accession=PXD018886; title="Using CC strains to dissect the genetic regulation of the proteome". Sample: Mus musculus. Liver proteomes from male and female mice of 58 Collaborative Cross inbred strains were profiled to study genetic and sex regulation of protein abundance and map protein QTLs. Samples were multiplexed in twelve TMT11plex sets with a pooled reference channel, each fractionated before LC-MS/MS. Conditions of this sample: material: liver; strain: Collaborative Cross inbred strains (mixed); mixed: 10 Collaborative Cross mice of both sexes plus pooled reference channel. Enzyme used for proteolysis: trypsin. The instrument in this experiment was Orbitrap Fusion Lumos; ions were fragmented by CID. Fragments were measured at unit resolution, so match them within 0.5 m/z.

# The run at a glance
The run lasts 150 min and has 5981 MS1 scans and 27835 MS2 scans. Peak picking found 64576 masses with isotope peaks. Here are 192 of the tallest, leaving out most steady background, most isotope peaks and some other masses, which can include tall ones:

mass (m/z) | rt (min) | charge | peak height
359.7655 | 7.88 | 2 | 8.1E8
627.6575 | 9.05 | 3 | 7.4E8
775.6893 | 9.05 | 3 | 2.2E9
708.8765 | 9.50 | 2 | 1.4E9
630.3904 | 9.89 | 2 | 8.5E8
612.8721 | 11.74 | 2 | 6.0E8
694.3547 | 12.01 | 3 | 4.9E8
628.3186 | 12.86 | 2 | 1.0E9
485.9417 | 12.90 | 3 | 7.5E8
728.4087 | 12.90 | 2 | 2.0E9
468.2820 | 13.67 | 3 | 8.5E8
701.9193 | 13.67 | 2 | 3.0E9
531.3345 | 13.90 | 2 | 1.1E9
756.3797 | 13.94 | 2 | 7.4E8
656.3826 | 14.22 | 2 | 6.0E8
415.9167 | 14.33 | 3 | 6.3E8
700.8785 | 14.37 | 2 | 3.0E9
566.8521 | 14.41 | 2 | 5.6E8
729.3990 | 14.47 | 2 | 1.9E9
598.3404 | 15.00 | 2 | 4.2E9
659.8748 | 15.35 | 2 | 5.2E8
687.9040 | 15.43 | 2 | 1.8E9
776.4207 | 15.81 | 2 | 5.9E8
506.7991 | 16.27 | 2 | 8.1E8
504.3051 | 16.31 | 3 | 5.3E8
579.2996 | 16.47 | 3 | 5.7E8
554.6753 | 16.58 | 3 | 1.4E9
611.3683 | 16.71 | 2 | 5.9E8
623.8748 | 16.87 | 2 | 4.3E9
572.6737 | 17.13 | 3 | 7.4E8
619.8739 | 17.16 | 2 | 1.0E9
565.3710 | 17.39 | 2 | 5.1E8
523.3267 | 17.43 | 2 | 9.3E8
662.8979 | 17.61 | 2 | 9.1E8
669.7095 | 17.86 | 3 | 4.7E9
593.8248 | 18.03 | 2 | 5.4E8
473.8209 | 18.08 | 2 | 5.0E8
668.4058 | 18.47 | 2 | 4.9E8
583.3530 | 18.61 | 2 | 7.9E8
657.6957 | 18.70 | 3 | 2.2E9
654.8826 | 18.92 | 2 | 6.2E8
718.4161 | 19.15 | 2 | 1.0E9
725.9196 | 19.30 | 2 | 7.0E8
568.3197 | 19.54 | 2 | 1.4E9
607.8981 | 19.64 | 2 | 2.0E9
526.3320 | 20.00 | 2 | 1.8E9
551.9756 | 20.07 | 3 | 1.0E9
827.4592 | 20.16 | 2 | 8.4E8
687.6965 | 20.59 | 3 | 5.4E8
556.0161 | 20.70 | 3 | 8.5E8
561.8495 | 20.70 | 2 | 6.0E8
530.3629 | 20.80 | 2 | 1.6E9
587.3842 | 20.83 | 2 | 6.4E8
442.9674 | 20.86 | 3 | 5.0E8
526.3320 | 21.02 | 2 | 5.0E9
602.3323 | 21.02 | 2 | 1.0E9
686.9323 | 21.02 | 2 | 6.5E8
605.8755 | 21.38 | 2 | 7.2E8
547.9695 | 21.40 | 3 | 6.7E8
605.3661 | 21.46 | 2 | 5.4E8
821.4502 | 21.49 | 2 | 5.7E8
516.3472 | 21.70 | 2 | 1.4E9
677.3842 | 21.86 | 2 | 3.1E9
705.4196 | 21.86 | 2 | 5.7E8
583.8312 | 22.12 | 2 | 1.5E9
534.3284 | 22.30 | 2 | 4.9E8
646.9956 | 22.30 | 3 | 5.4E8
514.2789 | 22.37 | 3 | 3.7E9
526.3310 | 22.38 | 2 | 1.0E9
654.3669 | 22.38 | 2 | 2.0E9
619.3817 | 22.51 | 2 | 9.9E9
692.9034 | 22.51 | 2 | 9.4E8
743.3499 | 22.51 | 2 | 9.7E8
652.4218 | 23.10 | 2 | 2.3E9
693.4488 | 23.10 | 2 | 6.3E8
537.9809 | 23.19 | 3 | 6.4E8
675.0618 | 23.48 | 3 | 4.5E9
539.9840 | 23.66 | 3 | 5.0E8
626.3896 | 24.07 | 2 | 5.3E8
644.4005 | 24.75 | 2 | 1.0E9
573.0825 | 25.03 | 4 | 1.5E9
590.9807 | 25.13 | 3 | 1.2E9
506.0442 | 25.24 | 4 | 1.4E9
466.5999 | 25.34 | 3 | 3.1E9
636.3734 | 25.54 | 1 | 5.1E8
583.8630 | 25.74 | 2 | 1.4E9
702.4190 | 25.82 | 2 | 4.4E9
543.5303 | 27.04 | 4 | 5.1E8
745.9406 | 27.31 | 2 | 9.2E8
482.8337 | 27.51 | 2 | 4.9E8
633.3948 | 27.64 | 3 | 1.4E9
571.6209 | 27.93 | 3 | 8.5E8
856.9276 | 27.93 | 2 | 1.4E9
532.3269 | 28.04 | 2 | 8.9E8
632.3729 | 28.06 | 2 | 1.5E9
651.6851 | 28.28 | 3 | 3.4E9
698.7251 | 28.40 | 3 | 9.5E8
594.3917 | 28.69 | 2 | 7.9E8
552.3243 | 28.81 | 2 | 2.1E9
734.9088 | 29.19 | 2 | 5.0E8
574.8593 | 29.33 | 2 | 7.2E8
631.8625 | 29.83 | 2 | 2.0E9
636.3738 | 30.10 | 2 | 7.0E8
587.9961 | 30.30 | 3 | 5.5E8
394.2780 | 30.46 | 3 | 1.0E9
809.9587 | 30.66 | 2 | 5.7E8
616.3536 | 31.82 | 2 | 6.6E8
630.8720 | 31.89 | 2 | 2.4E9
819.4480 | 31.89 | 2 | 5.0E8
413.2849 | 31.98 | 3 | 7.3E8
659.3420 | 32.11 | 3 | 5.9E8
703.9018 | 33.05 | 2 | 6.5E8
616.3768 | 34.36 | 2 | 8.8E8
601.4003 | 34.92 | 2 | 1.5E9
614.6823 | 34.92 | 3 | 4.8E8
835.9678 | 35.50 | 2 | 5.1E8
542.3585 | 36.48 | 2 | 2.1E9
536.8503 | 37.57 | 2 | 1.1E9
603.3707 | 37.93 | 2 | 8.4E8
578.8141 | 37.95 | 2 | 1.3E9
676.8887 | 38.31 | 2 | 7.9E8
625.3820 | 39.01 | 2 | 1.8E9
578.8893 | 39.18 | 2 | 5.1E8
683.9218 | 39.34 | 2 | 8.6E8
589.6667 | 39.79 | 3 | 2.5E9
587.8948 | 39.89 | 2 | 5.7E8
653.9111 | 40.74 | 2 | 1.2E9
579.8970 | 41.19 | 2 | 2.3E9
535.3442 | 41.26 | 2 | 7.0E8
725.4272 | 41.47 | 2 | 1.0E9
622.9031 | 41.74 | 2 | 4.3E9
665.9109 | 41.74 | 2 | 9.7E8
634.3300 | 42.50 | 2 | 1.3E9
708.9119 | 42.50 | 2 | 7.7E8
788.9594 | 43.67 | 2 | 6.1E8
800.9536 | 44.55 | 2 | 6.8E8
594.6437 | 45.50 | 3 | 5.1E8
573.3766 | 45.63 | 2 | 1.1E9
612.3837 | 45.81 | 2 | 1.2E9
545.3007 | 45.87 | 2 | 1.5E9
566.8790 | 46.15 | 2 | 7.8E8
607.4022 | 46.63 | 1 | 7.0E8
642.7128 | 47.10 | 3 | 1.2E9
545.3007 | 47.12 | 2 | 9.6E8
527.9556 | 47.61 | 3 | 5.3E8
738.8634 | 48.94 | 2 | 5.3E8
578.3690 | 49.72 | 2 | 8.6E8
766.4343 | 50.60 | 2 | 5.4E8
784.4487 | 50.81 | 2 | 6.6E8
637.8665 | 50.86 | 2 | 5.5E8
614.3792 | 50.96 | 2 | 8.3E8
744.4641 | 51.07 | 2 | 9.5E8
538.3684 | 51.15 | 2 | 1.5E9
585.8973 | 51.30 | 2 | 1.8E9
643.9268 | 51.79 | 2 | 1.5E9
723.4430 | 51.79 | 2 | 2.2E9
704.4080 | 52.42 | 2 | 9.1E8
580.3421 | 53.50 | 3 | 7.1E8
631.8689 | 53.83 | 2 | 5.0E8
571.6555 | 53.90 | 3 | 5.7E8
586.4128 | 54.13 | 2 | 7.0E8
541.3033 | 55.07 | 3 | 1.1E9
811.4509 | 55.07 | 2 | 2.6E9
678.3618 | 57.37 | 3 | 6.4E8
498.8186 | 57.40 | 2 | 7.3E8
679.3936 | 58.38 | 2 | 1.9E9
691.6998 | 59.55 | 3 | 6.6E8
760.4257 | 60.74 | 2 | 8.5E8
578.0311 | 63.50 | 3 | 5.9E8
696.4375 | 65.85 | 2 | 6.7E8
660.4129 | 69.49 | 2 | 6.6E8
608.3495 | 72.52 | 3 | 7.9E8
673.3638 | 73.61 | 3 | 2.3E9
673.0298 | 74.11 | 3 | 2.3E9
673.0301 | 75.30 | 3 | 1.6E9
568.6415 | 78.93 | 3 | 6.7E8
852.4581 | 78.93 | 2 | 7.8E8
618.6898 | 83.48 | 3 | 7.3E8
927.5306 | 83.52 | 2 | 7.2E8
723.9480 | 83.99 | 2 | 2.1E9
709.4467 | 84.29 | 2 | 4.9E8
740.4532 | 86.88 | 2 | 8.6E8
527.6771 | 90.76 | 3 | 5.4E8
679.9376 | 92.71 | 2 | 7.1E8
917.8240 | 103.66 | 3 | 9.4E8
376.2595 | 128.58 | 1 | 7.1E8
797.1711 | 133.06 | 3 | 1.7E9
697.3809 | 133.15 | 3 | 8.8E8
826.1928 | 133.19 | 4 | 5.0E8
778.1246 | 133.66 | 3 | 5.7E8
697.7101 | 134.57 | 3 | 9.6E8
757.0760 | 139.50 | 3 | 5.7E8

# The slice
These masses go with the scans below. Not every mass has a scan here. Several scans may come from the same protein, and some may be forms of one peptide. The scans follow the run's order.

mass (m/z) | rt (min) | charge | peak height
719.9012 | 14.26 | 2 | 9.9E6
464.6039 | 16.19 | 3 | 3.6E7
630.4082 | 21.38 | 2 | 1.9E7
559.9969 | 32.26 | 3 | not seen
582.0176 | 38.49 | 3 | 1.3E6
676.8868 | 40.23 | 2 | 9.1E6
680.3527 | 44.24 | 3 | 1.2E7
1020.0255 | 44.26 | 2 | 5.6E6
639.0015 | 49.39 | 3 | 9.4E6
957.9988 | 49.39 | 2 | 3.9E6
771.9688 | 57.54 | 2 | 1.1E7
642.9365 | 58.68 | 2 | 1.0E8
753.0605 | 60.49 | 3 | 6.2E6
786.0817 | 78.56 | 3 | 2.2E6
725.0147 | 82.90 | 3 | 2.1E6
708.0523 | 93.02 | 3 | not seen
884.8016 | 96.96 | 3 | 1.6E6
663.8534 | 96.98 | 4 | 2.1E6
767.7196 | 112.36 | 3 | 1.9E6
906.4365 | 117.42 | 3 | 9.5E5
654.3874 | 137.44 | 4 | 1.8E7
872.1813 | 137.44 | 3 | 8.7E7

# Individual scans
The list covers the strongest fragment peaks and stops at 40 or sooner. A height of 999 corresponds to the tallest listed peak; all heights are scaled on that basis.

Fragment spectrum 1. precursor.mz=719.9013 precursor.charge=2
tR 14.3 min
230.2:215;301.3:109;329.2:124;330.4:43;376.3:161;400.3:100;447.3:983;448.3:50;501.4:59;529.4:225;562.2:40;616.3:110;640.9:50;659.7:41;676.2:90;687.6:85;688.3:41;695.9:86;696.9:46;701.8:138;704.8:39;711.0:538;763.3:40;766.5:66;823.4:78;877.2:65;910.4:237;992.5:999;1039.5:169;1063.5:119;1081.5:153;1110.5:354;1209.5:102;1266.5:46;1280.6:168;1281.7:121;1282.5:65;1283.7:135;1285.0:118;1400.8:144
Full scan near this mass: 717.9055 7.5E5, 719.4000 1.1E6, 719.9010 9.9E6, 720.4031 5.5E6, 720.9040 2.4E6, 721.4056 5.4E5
Best match: (tmt)-VAESFNDAK(tmt)
Estimated confidence: firm, 99%
Source protein: Phenylalanine-4-hydroxylase (Pah, P16331)
Ion assignments: 992.5 is b7 | 447.3 is y2 | 711.0 is precursor-H2O^2 | 1110.5 is y8 | 910.4 is y6 | 529.4 is b3 | 1039.5 is y7 | 376.3 is y1 | 329.2 is b1 | 1063.5 is b8 | 616.3 is b4 | 301.3 is a1 | 400.3 is b2 | 676.2 is y4 | 823.4 is y5 | 877.2 is b6 | 501.4 is a3 | 448.3 is y2+i | 562.2 is y3 | 763.3 is b5

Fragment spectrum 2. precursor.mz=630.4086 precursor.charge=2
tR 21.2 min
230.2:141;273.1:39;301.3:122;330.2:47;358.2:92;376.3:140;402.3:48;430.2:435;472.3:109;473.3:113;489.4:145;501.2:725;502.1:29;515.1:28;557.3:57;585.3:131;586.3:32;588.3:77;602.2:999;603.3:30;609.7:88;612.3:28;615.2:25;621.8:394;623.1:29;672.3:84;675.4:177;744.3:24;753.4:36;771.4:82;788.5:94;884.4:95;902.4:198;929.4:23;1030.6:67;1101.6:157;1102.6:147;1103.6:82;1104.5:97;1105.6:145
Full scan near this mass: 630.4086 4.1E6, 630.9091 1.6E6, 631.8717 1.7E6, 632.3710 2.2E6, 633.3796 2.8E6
Best match: (tmt)-QNLSVLK(tmt)
Estimated confidence: firm, 99%
Source protein: Maleylacetoacetate isomerase (Gstz1, Q9WVL0)
Ion assignments: 621.8 is precursor-H2O^2 | 902.4 is y6 | 675.4 is y4 | 489.4 is y2 | 376.3 is y1 | 585.3 is b3 | 472.3 is b2 | 884.4 is b6 | 788.5 is y5 | 358.2 is b1 | 672.3 is b4 | 771.4 is b5 | 588.3 is y3 | 557.3 is a3 | 330.2 is a1 | 753.4 is b5-H2O | 586.3 is b3+i

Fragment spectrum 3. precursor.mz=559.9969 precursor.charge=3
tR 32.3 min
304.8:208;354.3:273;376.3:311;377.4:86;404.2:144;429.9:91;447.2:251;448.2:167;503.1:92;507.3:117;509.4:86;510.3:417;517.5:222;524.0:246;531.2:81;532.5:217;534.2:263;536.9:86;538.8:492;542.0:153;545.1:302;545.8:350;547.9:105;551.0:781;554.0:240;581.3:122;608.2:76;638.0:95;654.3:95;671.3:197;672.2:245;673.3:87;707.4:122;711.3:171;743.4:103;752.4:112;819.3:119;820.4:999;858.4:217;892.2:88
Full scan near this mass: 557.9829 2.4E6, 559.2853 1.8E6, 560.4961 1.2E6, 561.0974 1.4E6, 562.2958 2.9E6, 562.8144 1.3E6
Best match: (tmt)-HLQVIFGHLAASR
Estimated confidence: firm, 99%
Source protein: Ubiquitin carboxyl-terminal hydrolase 9X (Usp9x, P70398)
Ion assignments: 820.4 is b5 | 354.3 is b4^2 | 554.0 is precursor-H2O^3 | 858.4 is y8 | 304.8 is b3^2 | 711.3 is y7 | 404.2 is y4 | 581.3 is b8^2 | 707.4 is b4 | 752.4 is b12^2 | 743.4 is b12-H2O^2 | 654.3 is y6 | 638.0 is b9^2 | 429.9 is y8^2 | 608.2 is b3

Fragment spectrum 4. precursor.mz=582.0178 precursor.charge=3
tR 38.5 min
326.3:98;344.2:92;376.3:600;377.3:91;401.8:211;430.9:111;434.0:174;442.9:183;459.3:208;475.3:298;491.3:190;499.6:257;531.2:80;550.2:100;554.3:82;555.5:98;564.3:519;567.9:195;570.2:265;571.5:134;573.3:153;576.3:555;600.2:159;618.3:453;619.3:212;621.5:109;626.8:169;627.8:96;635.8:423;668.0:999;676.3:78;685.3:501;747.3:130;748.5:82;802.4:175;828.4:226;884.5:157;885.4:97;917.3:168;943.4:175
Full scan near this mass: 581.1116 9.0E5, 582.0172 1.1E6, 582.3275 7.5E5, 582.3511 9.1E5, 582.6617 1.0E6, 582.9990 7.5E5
Best match: (tmt)-VLQNSILQQDK(tmt)
Estimated confidence: firm, 99%
Source protein: A-kinase anchor protein 7 isoform gamma (Akap7, Q7TN79)
Ion assignments: 376.3 is y1 | 576.3 is precursor-H2O^3 | 685.3 is b10^2 | 618.3 is b9-H2O^2 | 570.2 is b3 | 499.6 is b7^2 | 491.3 is y2 | 442.9 is b6^2 | 434.0 is b6-H2O^2 | 884.5 is b6 | 747.3 is y4 | 430.9 is y5^2 | 885.4 is b6+i | 377.3 is y1+i | 748.5 is y4+i | 531.2 is y7^2

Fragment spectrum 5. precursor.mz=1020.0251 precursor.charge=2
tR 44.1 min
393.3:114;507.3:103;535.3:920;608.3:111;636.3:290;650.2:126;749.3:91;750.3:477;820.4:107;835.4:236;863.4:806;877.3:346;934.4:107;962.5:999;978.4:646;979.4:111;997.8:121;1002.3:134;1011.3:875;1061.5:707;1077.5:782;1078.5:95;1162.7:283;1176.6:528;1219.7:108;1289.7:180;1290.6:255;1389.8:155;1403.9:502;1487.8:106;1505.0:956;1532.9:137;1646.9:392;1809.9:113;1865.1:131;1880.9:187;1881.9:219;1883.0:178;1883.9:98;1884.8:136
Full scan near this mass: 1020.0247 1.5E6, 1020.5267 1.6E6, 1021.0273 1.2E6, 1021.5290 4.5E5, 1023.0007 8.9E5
Best match: (tmt)-YNENLVVTGAVDC(cam)SLR
Estimated confidence: firm, 99%
Source protein: Peroxisomal targeting signal 2 receptor (Pex7, P97865)
Ion assignments: 962.5 is b6 | 1505.0 is b12 | 535.3 is y4 | 1011.3 is precursor-H2O^2 | 863.4 is b5 | 1077.5 is y10 | 1061.5 is b7 | 978.4 is y9 | 1176.6 is y11 | 1403.9 is y13 | 750.3 is b4 | 1646.9 is y15 | 877.3 is y8 | 636.3 is b3 | 1162.7 is b8 | 1290.6 is b10 | 835.4 is a5 | 1289.7 is y12 | 1389.8 is b11 | 1532.9 is y14 | 1865.1 is b15 | 650.2 is y5 | 393.3 is b1 | 608.3 is a3 | 979.4 is y9+i | 1219.7 is b9 | 934.4 is a6 | 820.4 is y7 | 1487.8 is b12-NH3 | 507.3 is b2 | 1078.5 is y10+i | 749.3 is y6

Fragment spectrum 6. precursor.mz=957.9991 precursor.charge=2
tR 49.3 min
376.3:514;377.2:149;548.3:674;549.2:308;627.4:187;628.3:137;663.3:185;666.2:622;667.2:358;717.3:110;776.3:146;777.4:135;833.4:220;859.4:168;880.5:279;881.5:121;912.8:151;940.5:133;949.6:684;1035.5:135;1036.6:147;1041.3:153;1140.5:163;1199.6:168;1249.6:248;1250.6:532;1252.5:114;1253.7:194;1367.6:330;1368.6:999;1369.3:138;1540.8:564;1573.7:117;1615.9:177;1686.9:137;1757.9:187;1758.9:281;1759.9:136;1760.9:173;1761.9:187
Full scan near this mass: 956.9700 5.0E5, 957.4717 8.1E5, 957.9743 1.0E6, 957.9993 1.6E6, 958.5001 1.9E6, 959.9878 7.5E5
Best match: (tmt)-ASYDTLC(cam)VLDGDK(tmt)
Estimated confidence: firm, 99%
Source protein: Ubiquitin carboxyl-terminal hydrolase 9X (Usp9x, P70398)
Ion assignments: 548.3 is y3 | 666.2 is b4 | 376.3 is y1 | 667.2 is b4+i | 1367.6 is b10 | 549.2 is y3+i | 880.5 is b6 | 1249.6 is y9 | 663.3 is y4 | 377.2 is y1+i | 776.3 is y5 | 1035.5 is y7 | 881.5 is b6+i | 1252.5 is b9

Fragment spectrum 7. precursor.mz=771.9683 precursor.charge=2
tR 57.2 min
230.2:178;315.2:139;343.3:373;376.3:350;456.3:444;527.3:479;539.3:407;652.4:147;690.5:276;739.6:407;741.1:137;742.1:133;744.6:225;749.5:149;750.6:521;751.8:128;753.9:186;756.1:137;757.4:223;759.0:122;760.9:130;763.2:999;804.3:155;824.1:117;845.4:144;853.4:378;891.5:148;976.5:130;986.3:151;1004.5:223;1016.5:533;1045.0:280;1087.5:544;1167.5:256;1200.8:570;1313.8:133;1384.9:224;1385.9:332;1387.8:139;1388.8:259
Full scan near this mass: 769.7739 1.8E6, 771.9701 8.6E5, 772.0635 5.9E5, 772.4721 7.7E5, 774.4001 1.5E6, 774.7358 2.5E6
Best match: (tmt)-LLAYNSLYK(tmt)
Estimated confidence: firm, 99%
Source protein: Putative helicase MOV-10 (Mov10, P23249)
Ion assignments: 763.2 is precursor-H2O^2 | 1200.8 is y8 | 1087.5 is y7 | 1016.5 is y6 | 527.3 is b3 | 456.3 is b2 | 739.6 is y4 | 539.3 is y2 | 853.4 is y5 | 343.3 is b1 | 376.3 is y1 | 690.5 is b4 | 1167.5 is b8 | 1004.5 is b7 | 804.3 is b5 | 986.3 is b7-H2O | 891.5 is b6 | 652.4 is y3 | 315.2 is a1 | 976.5 is a7

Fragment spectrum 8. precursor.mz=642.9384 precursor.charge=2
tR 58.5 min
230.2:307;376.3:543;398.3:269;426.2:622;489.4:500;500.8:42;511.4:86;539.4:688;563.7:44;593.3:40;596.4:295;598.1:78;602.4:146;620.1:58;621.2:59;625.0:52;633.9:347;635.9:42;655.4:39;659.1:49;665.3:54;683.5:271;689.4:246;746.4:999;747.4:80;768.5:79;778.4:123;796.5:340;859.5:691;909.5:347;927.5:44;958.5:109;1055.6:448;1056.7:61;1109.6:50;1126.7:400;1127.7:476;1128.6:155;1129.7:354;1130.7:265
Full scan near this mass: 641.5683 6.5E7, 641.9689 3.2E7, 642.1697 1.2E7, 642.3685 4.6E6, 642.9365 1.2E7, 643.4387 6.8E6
Best match: (tmt)-PVLGSIIK(tmt)
Estimated confidence: firm, 99%
Source protein: Phenylalanine-4-hydroxylase (Pah, P16331)
Ion assignments: 746.4 is y5 | 859.5 is y6 | 539.4 is b3 | 426.2 is b2 | 376.3 is y1 | 489.4 is y2 | 909.5 is b7 | 633.9 is precursor-H2O^2 | 796.5 is b6 | 596.4 is b4 | 683.5 is b5 | 398.3 is a2 | 689.4 is y4 | 602.4 is y3 | 778.4 is b6-H2O | 958.5 is y7 | 511.4 is a3 | 747.4 is y5+i | 768.5 is a6 | 665.3 is b5-H2O | 655.4 is a5

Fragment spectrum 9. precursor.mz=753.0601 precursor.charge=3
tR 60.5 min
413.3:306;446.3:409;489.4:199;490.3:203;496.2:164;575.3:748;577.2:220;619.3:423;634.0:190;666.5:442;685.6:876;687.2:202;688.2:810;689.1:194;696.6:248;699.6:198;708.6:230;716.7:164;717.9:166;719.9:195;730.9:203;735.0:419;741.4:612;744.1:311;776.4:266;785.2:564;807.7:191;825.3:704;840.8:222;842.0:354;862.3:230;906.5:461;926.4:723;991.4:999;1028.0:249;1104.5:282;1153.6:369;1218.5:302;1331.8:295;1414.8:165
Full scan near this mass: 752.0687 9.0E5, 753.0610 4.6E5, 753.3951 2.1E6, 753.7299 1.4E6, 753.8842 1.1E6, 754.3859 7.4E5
Best match: (tmt)-LFEENEINLTHIESRPS
Estimated confidence: firm, 99%
Source protein: Phenylalanine-4-hydroxylase (Pah, P16331)
Ion assignments: 991.4 is b6 | 688.2 is y6 | 575.3 is y5 | 926.4 is y8 | 825.3 is y7 | 785.2 is b11^2 | 906.5 is b13^2 | 666.5 is b9^2 | 619.3 is b3 | 446.3 is y4 | 1153.6 is y10 | 842.0 is b12^2 | 413.3 is y7^2 | 1218.5 is b8 | 1331.8 is b9 | 1104.5 is b7 | 776.4 is b11-H2O^2 | 1028.0 is b15^2 | 862.3 is b5 | 577.2 is y10^2 | 490.3 is b2 | 689.1 is y6+i | 634.0 is y11^2 | 496.2 is b6^2 | 716.7 is b10^2

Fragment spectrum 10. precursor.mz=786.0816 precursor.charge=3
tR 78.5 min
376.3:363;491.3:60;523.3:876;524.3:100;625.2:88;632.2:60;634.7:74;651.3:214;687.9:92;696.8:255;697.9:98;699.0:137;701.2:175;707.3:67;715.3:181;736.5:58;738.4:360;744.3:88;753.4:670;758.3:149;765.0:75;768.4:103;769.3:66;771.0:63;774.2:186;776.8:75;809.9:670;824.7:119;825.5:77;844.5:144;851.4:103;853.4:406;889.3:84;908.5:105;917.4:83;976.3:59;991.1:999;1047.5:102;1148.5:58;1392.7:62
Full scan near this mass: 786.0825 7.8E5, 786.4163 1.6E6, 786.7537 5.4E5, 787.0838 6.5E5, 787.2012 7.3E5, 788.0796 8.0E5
Best match: (tmt)-ENEVSTSATDELLSQFK(tmt)
Estimated confidence: firm, 99%
Source protein: Chromodomain-helicase-DNA-binding protein 2 (Chd2, E9PZM4)
Ion assignments: 991.1 is b16^2 | 523.3 is y2 | 753.4 is b12^2 | 809.9 is b13^2 | 853.4 is b14^2 | 376.3 is y1 | 738.4 is y4 | 696.8 is b11^2 | 651.3 is y3 | 701.2 is b4 | 844.5 is b14-H2O^2 | 908.5 is b15-H2O^2 | 851.4 is y5 | 1047.5 is b8 | 687.9 is b11-H2O^2 | 744.3 is b12-H2O^2 | 889.3 is b6 | 917.4 is b15^2 | 1392.7 is b11 | 632.2 is b10^2 | 976.3 is b7 | 1148.5 is b9

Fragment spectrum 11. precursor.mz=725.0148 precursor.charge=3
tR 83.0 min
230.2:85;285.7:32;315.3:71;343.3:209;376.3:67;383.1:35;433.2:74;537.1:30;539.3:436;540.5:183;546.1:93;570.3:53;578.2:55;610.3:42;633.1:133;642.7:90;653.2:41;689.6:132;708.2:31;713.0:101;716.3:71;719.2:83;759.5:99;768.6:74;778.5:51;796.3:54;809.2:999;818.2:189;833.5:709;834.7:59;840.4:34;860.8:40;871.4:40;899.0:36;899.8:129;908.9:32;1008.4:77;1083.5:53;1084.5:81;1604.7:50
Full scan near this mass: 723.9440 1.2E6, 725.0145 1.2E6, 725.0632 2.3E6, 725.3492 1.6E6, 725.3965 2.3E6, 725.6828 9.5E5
Best match: (tmt)-FEFWEDFEEDHGK(tmt)
Estimated confidence: good, 90%
Source protein: Chromodomain-helicase-DNA-binding protein 2 (Chd2, E9PZM4)
Ion assignments: 343.3 is y4^2 | 899.8 is b12^2 | 546.1 is y7^2 | 719.2 is precursor-H2O^3 | 433.2 is y2 | 315.3 is y6^3 | 376.3 is y1 | 796.3 is y5-H2O | 570.3 is y3 | 1083.5 is b6 | 653.2 is b3 | 871.4 is b11^2 | 899.0 is y12^2 | 285.7 is y3^2

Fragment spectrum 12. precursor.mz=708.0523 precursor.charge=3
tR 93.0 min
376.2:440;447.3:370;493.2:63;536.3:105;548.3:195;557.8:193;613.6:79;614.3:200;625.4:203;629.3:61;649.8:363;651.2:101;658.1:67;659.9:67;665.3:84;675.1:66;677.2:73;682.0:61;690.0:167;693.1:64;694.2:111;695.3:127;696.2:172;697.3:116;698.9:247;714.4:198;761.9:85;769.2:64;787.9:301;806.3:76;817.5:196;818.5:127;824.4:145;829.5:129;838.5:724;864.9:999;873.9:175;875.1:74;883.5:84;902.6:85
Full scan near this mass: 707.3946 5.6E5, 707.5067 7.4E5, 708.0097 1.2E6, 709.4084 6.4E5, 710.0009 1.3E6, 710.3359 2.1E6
Best match: (tmt)-N(deam)QEQLAAELAEFTAK(tmt)
Estimated confidence: tentative, 55%
Other candidates: (tmt)-NQEQ(deam)LAAELAEFTAK(tmt) (speculative, 15%); (tmt)-NQ(deam)EQLAAELAEFTAK(tmt) (speculative, 15%); another sequence or form (speculative, 15%)
Positional isomers that this scan does not fully resolve.
Source protein: Radixin (Rdx, P26043)
Ion assignments (first sequence): 864.9 is b14-H2O^2 | 838.5 is b13^2 | 376.2 is y1 | 447.3 is y2 | 649.8 is b10^2 | 787.9 is b12^2 | 614.3 is b9^2 | 714.4 is b11^2 | 548.3 is y3 | 557.8 is b8^2 | 873.9 is b14^2 | 824.4 is y5 | 829.5 is b13-H2O^2 | 695.3 is y4 | 493.2 is b7^2

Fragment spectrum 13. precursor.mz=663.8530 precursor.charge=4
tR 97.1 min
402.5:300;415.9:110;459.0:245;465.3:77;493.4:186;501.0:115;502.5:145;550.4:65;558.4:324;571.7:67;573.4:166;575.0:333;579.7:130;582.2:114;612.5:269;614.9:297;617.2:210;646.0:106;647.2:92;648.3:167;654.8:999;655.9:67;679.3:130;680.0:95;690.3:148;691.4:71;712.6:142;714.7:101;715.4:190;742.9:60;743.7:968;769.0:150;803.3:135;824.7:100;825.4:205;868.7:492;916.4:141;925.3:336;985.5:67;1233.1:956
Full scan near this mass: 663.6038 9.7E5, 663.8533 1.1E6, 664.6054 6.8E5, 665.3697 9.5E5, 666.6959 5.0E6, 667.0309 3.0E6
Best match: (tmt)-FANQILSYGAELDADHPGFK(tmt) at M+1
Estimated confidence: firm, 99%
Source protein: Phenylalanine-4-hydroxylase (Pah, P16331)
Ion assignments: 654.8 is y16^3 | 743.7 is y12^2 | 868.7 is y14^2 | 925.3 is y15^2 | 558.4 is y8^2 | 614.9 is y9^2 | 612.5 is b9^2 | 617.2 is y15^3 | 825.4 is y13^2 | 715.4 is y11^2 | 648.3 is b10^2 | 769.0 is b12^2 | 690.3 is b4 | 712.6 is b11^2 | 916.4 is b6 | 803.3 is b5 | 679.3 is y10^2 | 501.0 is y7^2 | 465.3 is y6^2 | 691.4 is b4+i | 985.5 is b7-H2O | 550.4 is y13^3

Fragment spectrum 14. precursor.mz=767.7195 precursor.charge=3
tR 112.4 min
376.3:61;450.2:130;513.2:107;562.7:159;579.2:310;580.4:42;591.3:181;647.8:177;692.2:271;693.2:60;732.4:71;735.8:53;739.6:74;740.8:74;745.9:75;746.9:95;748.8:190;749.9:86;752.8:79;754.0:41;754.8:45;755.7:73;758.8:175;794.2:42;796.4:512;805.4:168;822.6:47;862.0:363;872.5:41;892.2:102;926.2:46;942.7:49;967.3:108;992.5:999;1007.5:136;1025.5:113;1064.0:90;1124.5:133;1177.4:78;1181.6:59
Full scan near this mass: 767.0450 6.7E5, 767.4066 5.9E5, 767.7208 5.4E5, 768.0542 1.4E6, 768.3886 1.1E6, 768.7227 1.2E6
Best match: (tmt)-APMEFGYVGIDSILEQM(ox)R
Estimated confidence: firm, 99%
Source protein: Septin-9 (Septin9, Q80UG5)
Ion assignments: 796.4 is b13-H2O^2 | 862.0 is b14^2 | 579.2 is y4 | 692.2 is y5 | 748.8 is y13^2 or b12^2 | 591.3 is b9^2 | 647.8 is b10^2 | 805.4 is y6 or b5 | 1007.5 is y8 | 1124.5 is b8 | 450.2 is y3 | 1025.5 is b7 | 513.2 is b7^2 | 1064.0 is b17^2 | 1177.4 is y10 | 693.2 is y5+i | 1181.6 is b9 | 822.6 is y14^2

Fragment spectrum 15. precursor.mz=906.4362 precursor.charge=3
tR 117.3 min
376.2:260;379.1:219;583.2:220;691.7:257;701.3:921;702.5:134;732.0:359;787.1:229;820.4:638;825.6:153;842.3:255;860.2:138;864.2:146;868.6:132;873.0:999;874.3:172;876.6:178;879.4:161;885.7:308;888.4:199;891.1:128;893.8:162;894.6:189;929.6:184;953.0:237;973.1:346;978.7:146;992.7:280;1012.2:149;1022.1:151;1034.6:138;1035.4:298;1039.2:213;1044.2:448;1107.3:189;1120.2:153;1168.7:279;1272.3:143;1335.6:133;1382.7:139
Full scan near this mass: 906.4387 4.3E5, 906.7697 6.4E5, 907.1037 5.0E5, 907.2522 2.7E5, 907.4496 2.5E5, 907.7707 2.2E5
Best match: (tmt)-EDNIPQLEDVSQFLQTC(triox)TGFR
Estimated confidence: speculative, 35%
Other candidates: another sequence or form (fair, 65%)
Source protein: Phenylalanine-4-hydroxylase (Pah, P16331), if the peptide is right
Ion assignments: 873.0 is b13^2 | 701.3 is b4 | 1044.2 is b16^2 | 732.0 is y6 | 973.1 is y8 | 691.7 is b10^2 | 379.1 is y3 | 929.6 is b14^2 | 1120.2 is y9 | 1272.3 is b20^2 | 860.2 is y7 | 702.5 is b4+i | 1335.6 is y11

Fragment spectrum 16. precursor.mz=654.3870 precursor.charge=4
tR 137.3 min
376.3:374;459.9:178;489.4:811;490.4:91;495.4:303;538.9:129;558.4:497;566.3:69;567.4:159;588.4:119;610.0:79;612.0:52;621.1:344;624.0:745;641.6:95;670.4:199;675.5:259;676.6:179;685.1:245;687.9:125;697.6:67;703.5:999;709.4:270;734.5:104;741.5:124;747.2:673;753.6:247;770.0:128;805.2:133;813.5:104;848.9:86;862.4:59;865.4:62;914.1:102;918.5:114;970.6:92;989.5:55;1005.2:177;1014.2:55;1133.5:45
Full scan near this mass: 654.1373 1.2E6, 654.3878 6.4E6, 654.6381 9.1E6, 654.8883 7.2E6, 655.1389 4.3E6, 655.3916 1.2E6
Against scan 2, this peptide measures about 1354.72 Da heavier. Shared peaks include scan 2's y1, y2, y3 and y4.
Best match: (tmt)-M(ox)ISDLIASGIQPLQNLSVLK(tmt)
Estimated confidence: firm, 99%
Source protein: Maleylacetoacetate isomerase (Gstz1, Q9WVL0)
Ion assignments: 489.4 is y2 | 624.0 is b10^2 | 376.3 is y1 | 621.1 is y9^2 | 495.4 is b7^2 | 675.5 is y4 | 685.1 is y10^2 | 459.9 is b6^2 | 1005.2 is b17-H2O^2 | 567.4 is b9^2 | 538.9 is b8^2 | 770.0 is y12^2 | 687.9 is b11^2 | 741.5 is y11^2 | 588.4 is y3 | 918.5 is b6 | 813.5 is y13^2 | 914.1 is b15^2 | 970.6 is b16^2 | 848.9 is y14^2 | 989.5 is b7 | 1014.2 is b17^2 | 1133.5 is b9

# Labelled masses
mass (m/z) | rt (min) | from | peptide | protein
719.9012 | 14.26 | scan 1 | (tmt)-VAESFNDAK(tmt) | Pah
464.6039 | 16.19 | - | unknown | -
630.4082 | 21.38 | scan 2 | (tmt)-QNLSVLK(tmt) | Gstz1
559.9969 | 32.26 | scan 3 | (tmt)-HLQVIFGHLAASR | Usp9x
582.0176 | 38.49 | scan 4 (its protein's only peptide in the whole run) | (tmt)-VLQNSILQQDK(tmt) | Akap7 (rests on one peptide)
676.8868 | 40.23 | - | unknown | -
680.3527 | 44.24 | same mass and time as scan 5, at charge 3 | (tmt)-YNENLVVTGAVDC(cam)SLR | Pex7
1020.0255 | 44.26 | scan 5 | (tmt)-YNENLVVTGAVDC(cam)SLR | Pex7
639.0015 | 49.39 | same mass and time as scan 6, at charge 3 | (tmt)-ASYDTLC(cam)VLDGDK(tmt) | Usp9x
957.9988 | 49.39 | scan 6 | (tmt)-ASYDTLC(cam)VLDGDK(tmt) | Usp9x
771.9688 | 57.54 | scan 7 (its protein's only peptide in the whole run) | (tmt)-LLAYNSLYK(tmt) | Mov10 (rests on one peptide)
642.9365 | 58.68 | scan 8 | (tmt)-PVLGSIIK(tmt) | Pah
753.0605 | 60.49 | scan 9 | (tmt)-LFEENEINLTHIESRPS | Pah
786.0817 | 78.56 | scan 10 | (tmt)-ENEVSTSATDELLSQFK(tmt) | Chd2
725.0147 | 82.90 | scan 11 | (tmt)-FEFWEDFEEDHGK(tmt) | Chd2
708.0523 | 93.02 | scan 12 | (tmt)-N(deam)QEQLAAELAEFTAK(tmt) (site uncertain) | Rdx
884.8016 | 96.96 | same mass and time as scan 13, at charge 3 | (tmt)-FANQILSYGAELDADHPGFK(tmt) at M+1 | Pah
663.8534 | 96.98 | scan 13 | (tmt)-FANQILSYGAELDADHPGFK(tmt) at M+1 | Pah
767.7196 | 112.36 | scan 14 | (tmt)-APMEFGYVGIDSILEQM(ox)R | Septin9
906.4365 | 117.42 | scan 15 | (tmt)-EDNIPQLEDVSQFLQTC(triox)TGFR (only a guess) | Pah, if the peptide is right
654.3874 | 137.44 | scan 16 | (tmt)-M(ox)ISDLIASGIQPLQNLSVLK(tmt) | Gstz1
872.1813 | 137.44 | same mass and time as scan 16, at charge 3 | (tmt)-M(ox)ISDLIASGIQPLQNLSVLK(tmt) | Gstz1

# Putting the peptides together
- Scans 1, 8, 9 and 13: 4 peptides of Phenylalanine-4-hydroxylase (Pah, P16331). These scans cover residues 54-70, 89-96, 131-150 and 388-396 of its 453 residues. Scan 15 may belong here too.
- Scans 2 and 16: 2 peptides of Maleylacetoacetate isomerase (Gstz1, Q9WVL0). These scans cover residues 101-120 of its 216 residues.
- Scans 3 and 6: 2 peptides of Ubiquitin carboxyl-terminal hydrolase 9X (Usp9x, P70398). These scans cover residues 825-837 and 1646-1658 of its 2559 residues.
- Scans 10 and 11: 2 peptides of Chromodomain-helicase-DNA-binding protein 2 (Chd2, E9PZM4). These scans cover residues 668-680 and 1006-1022 of its 1827 residues.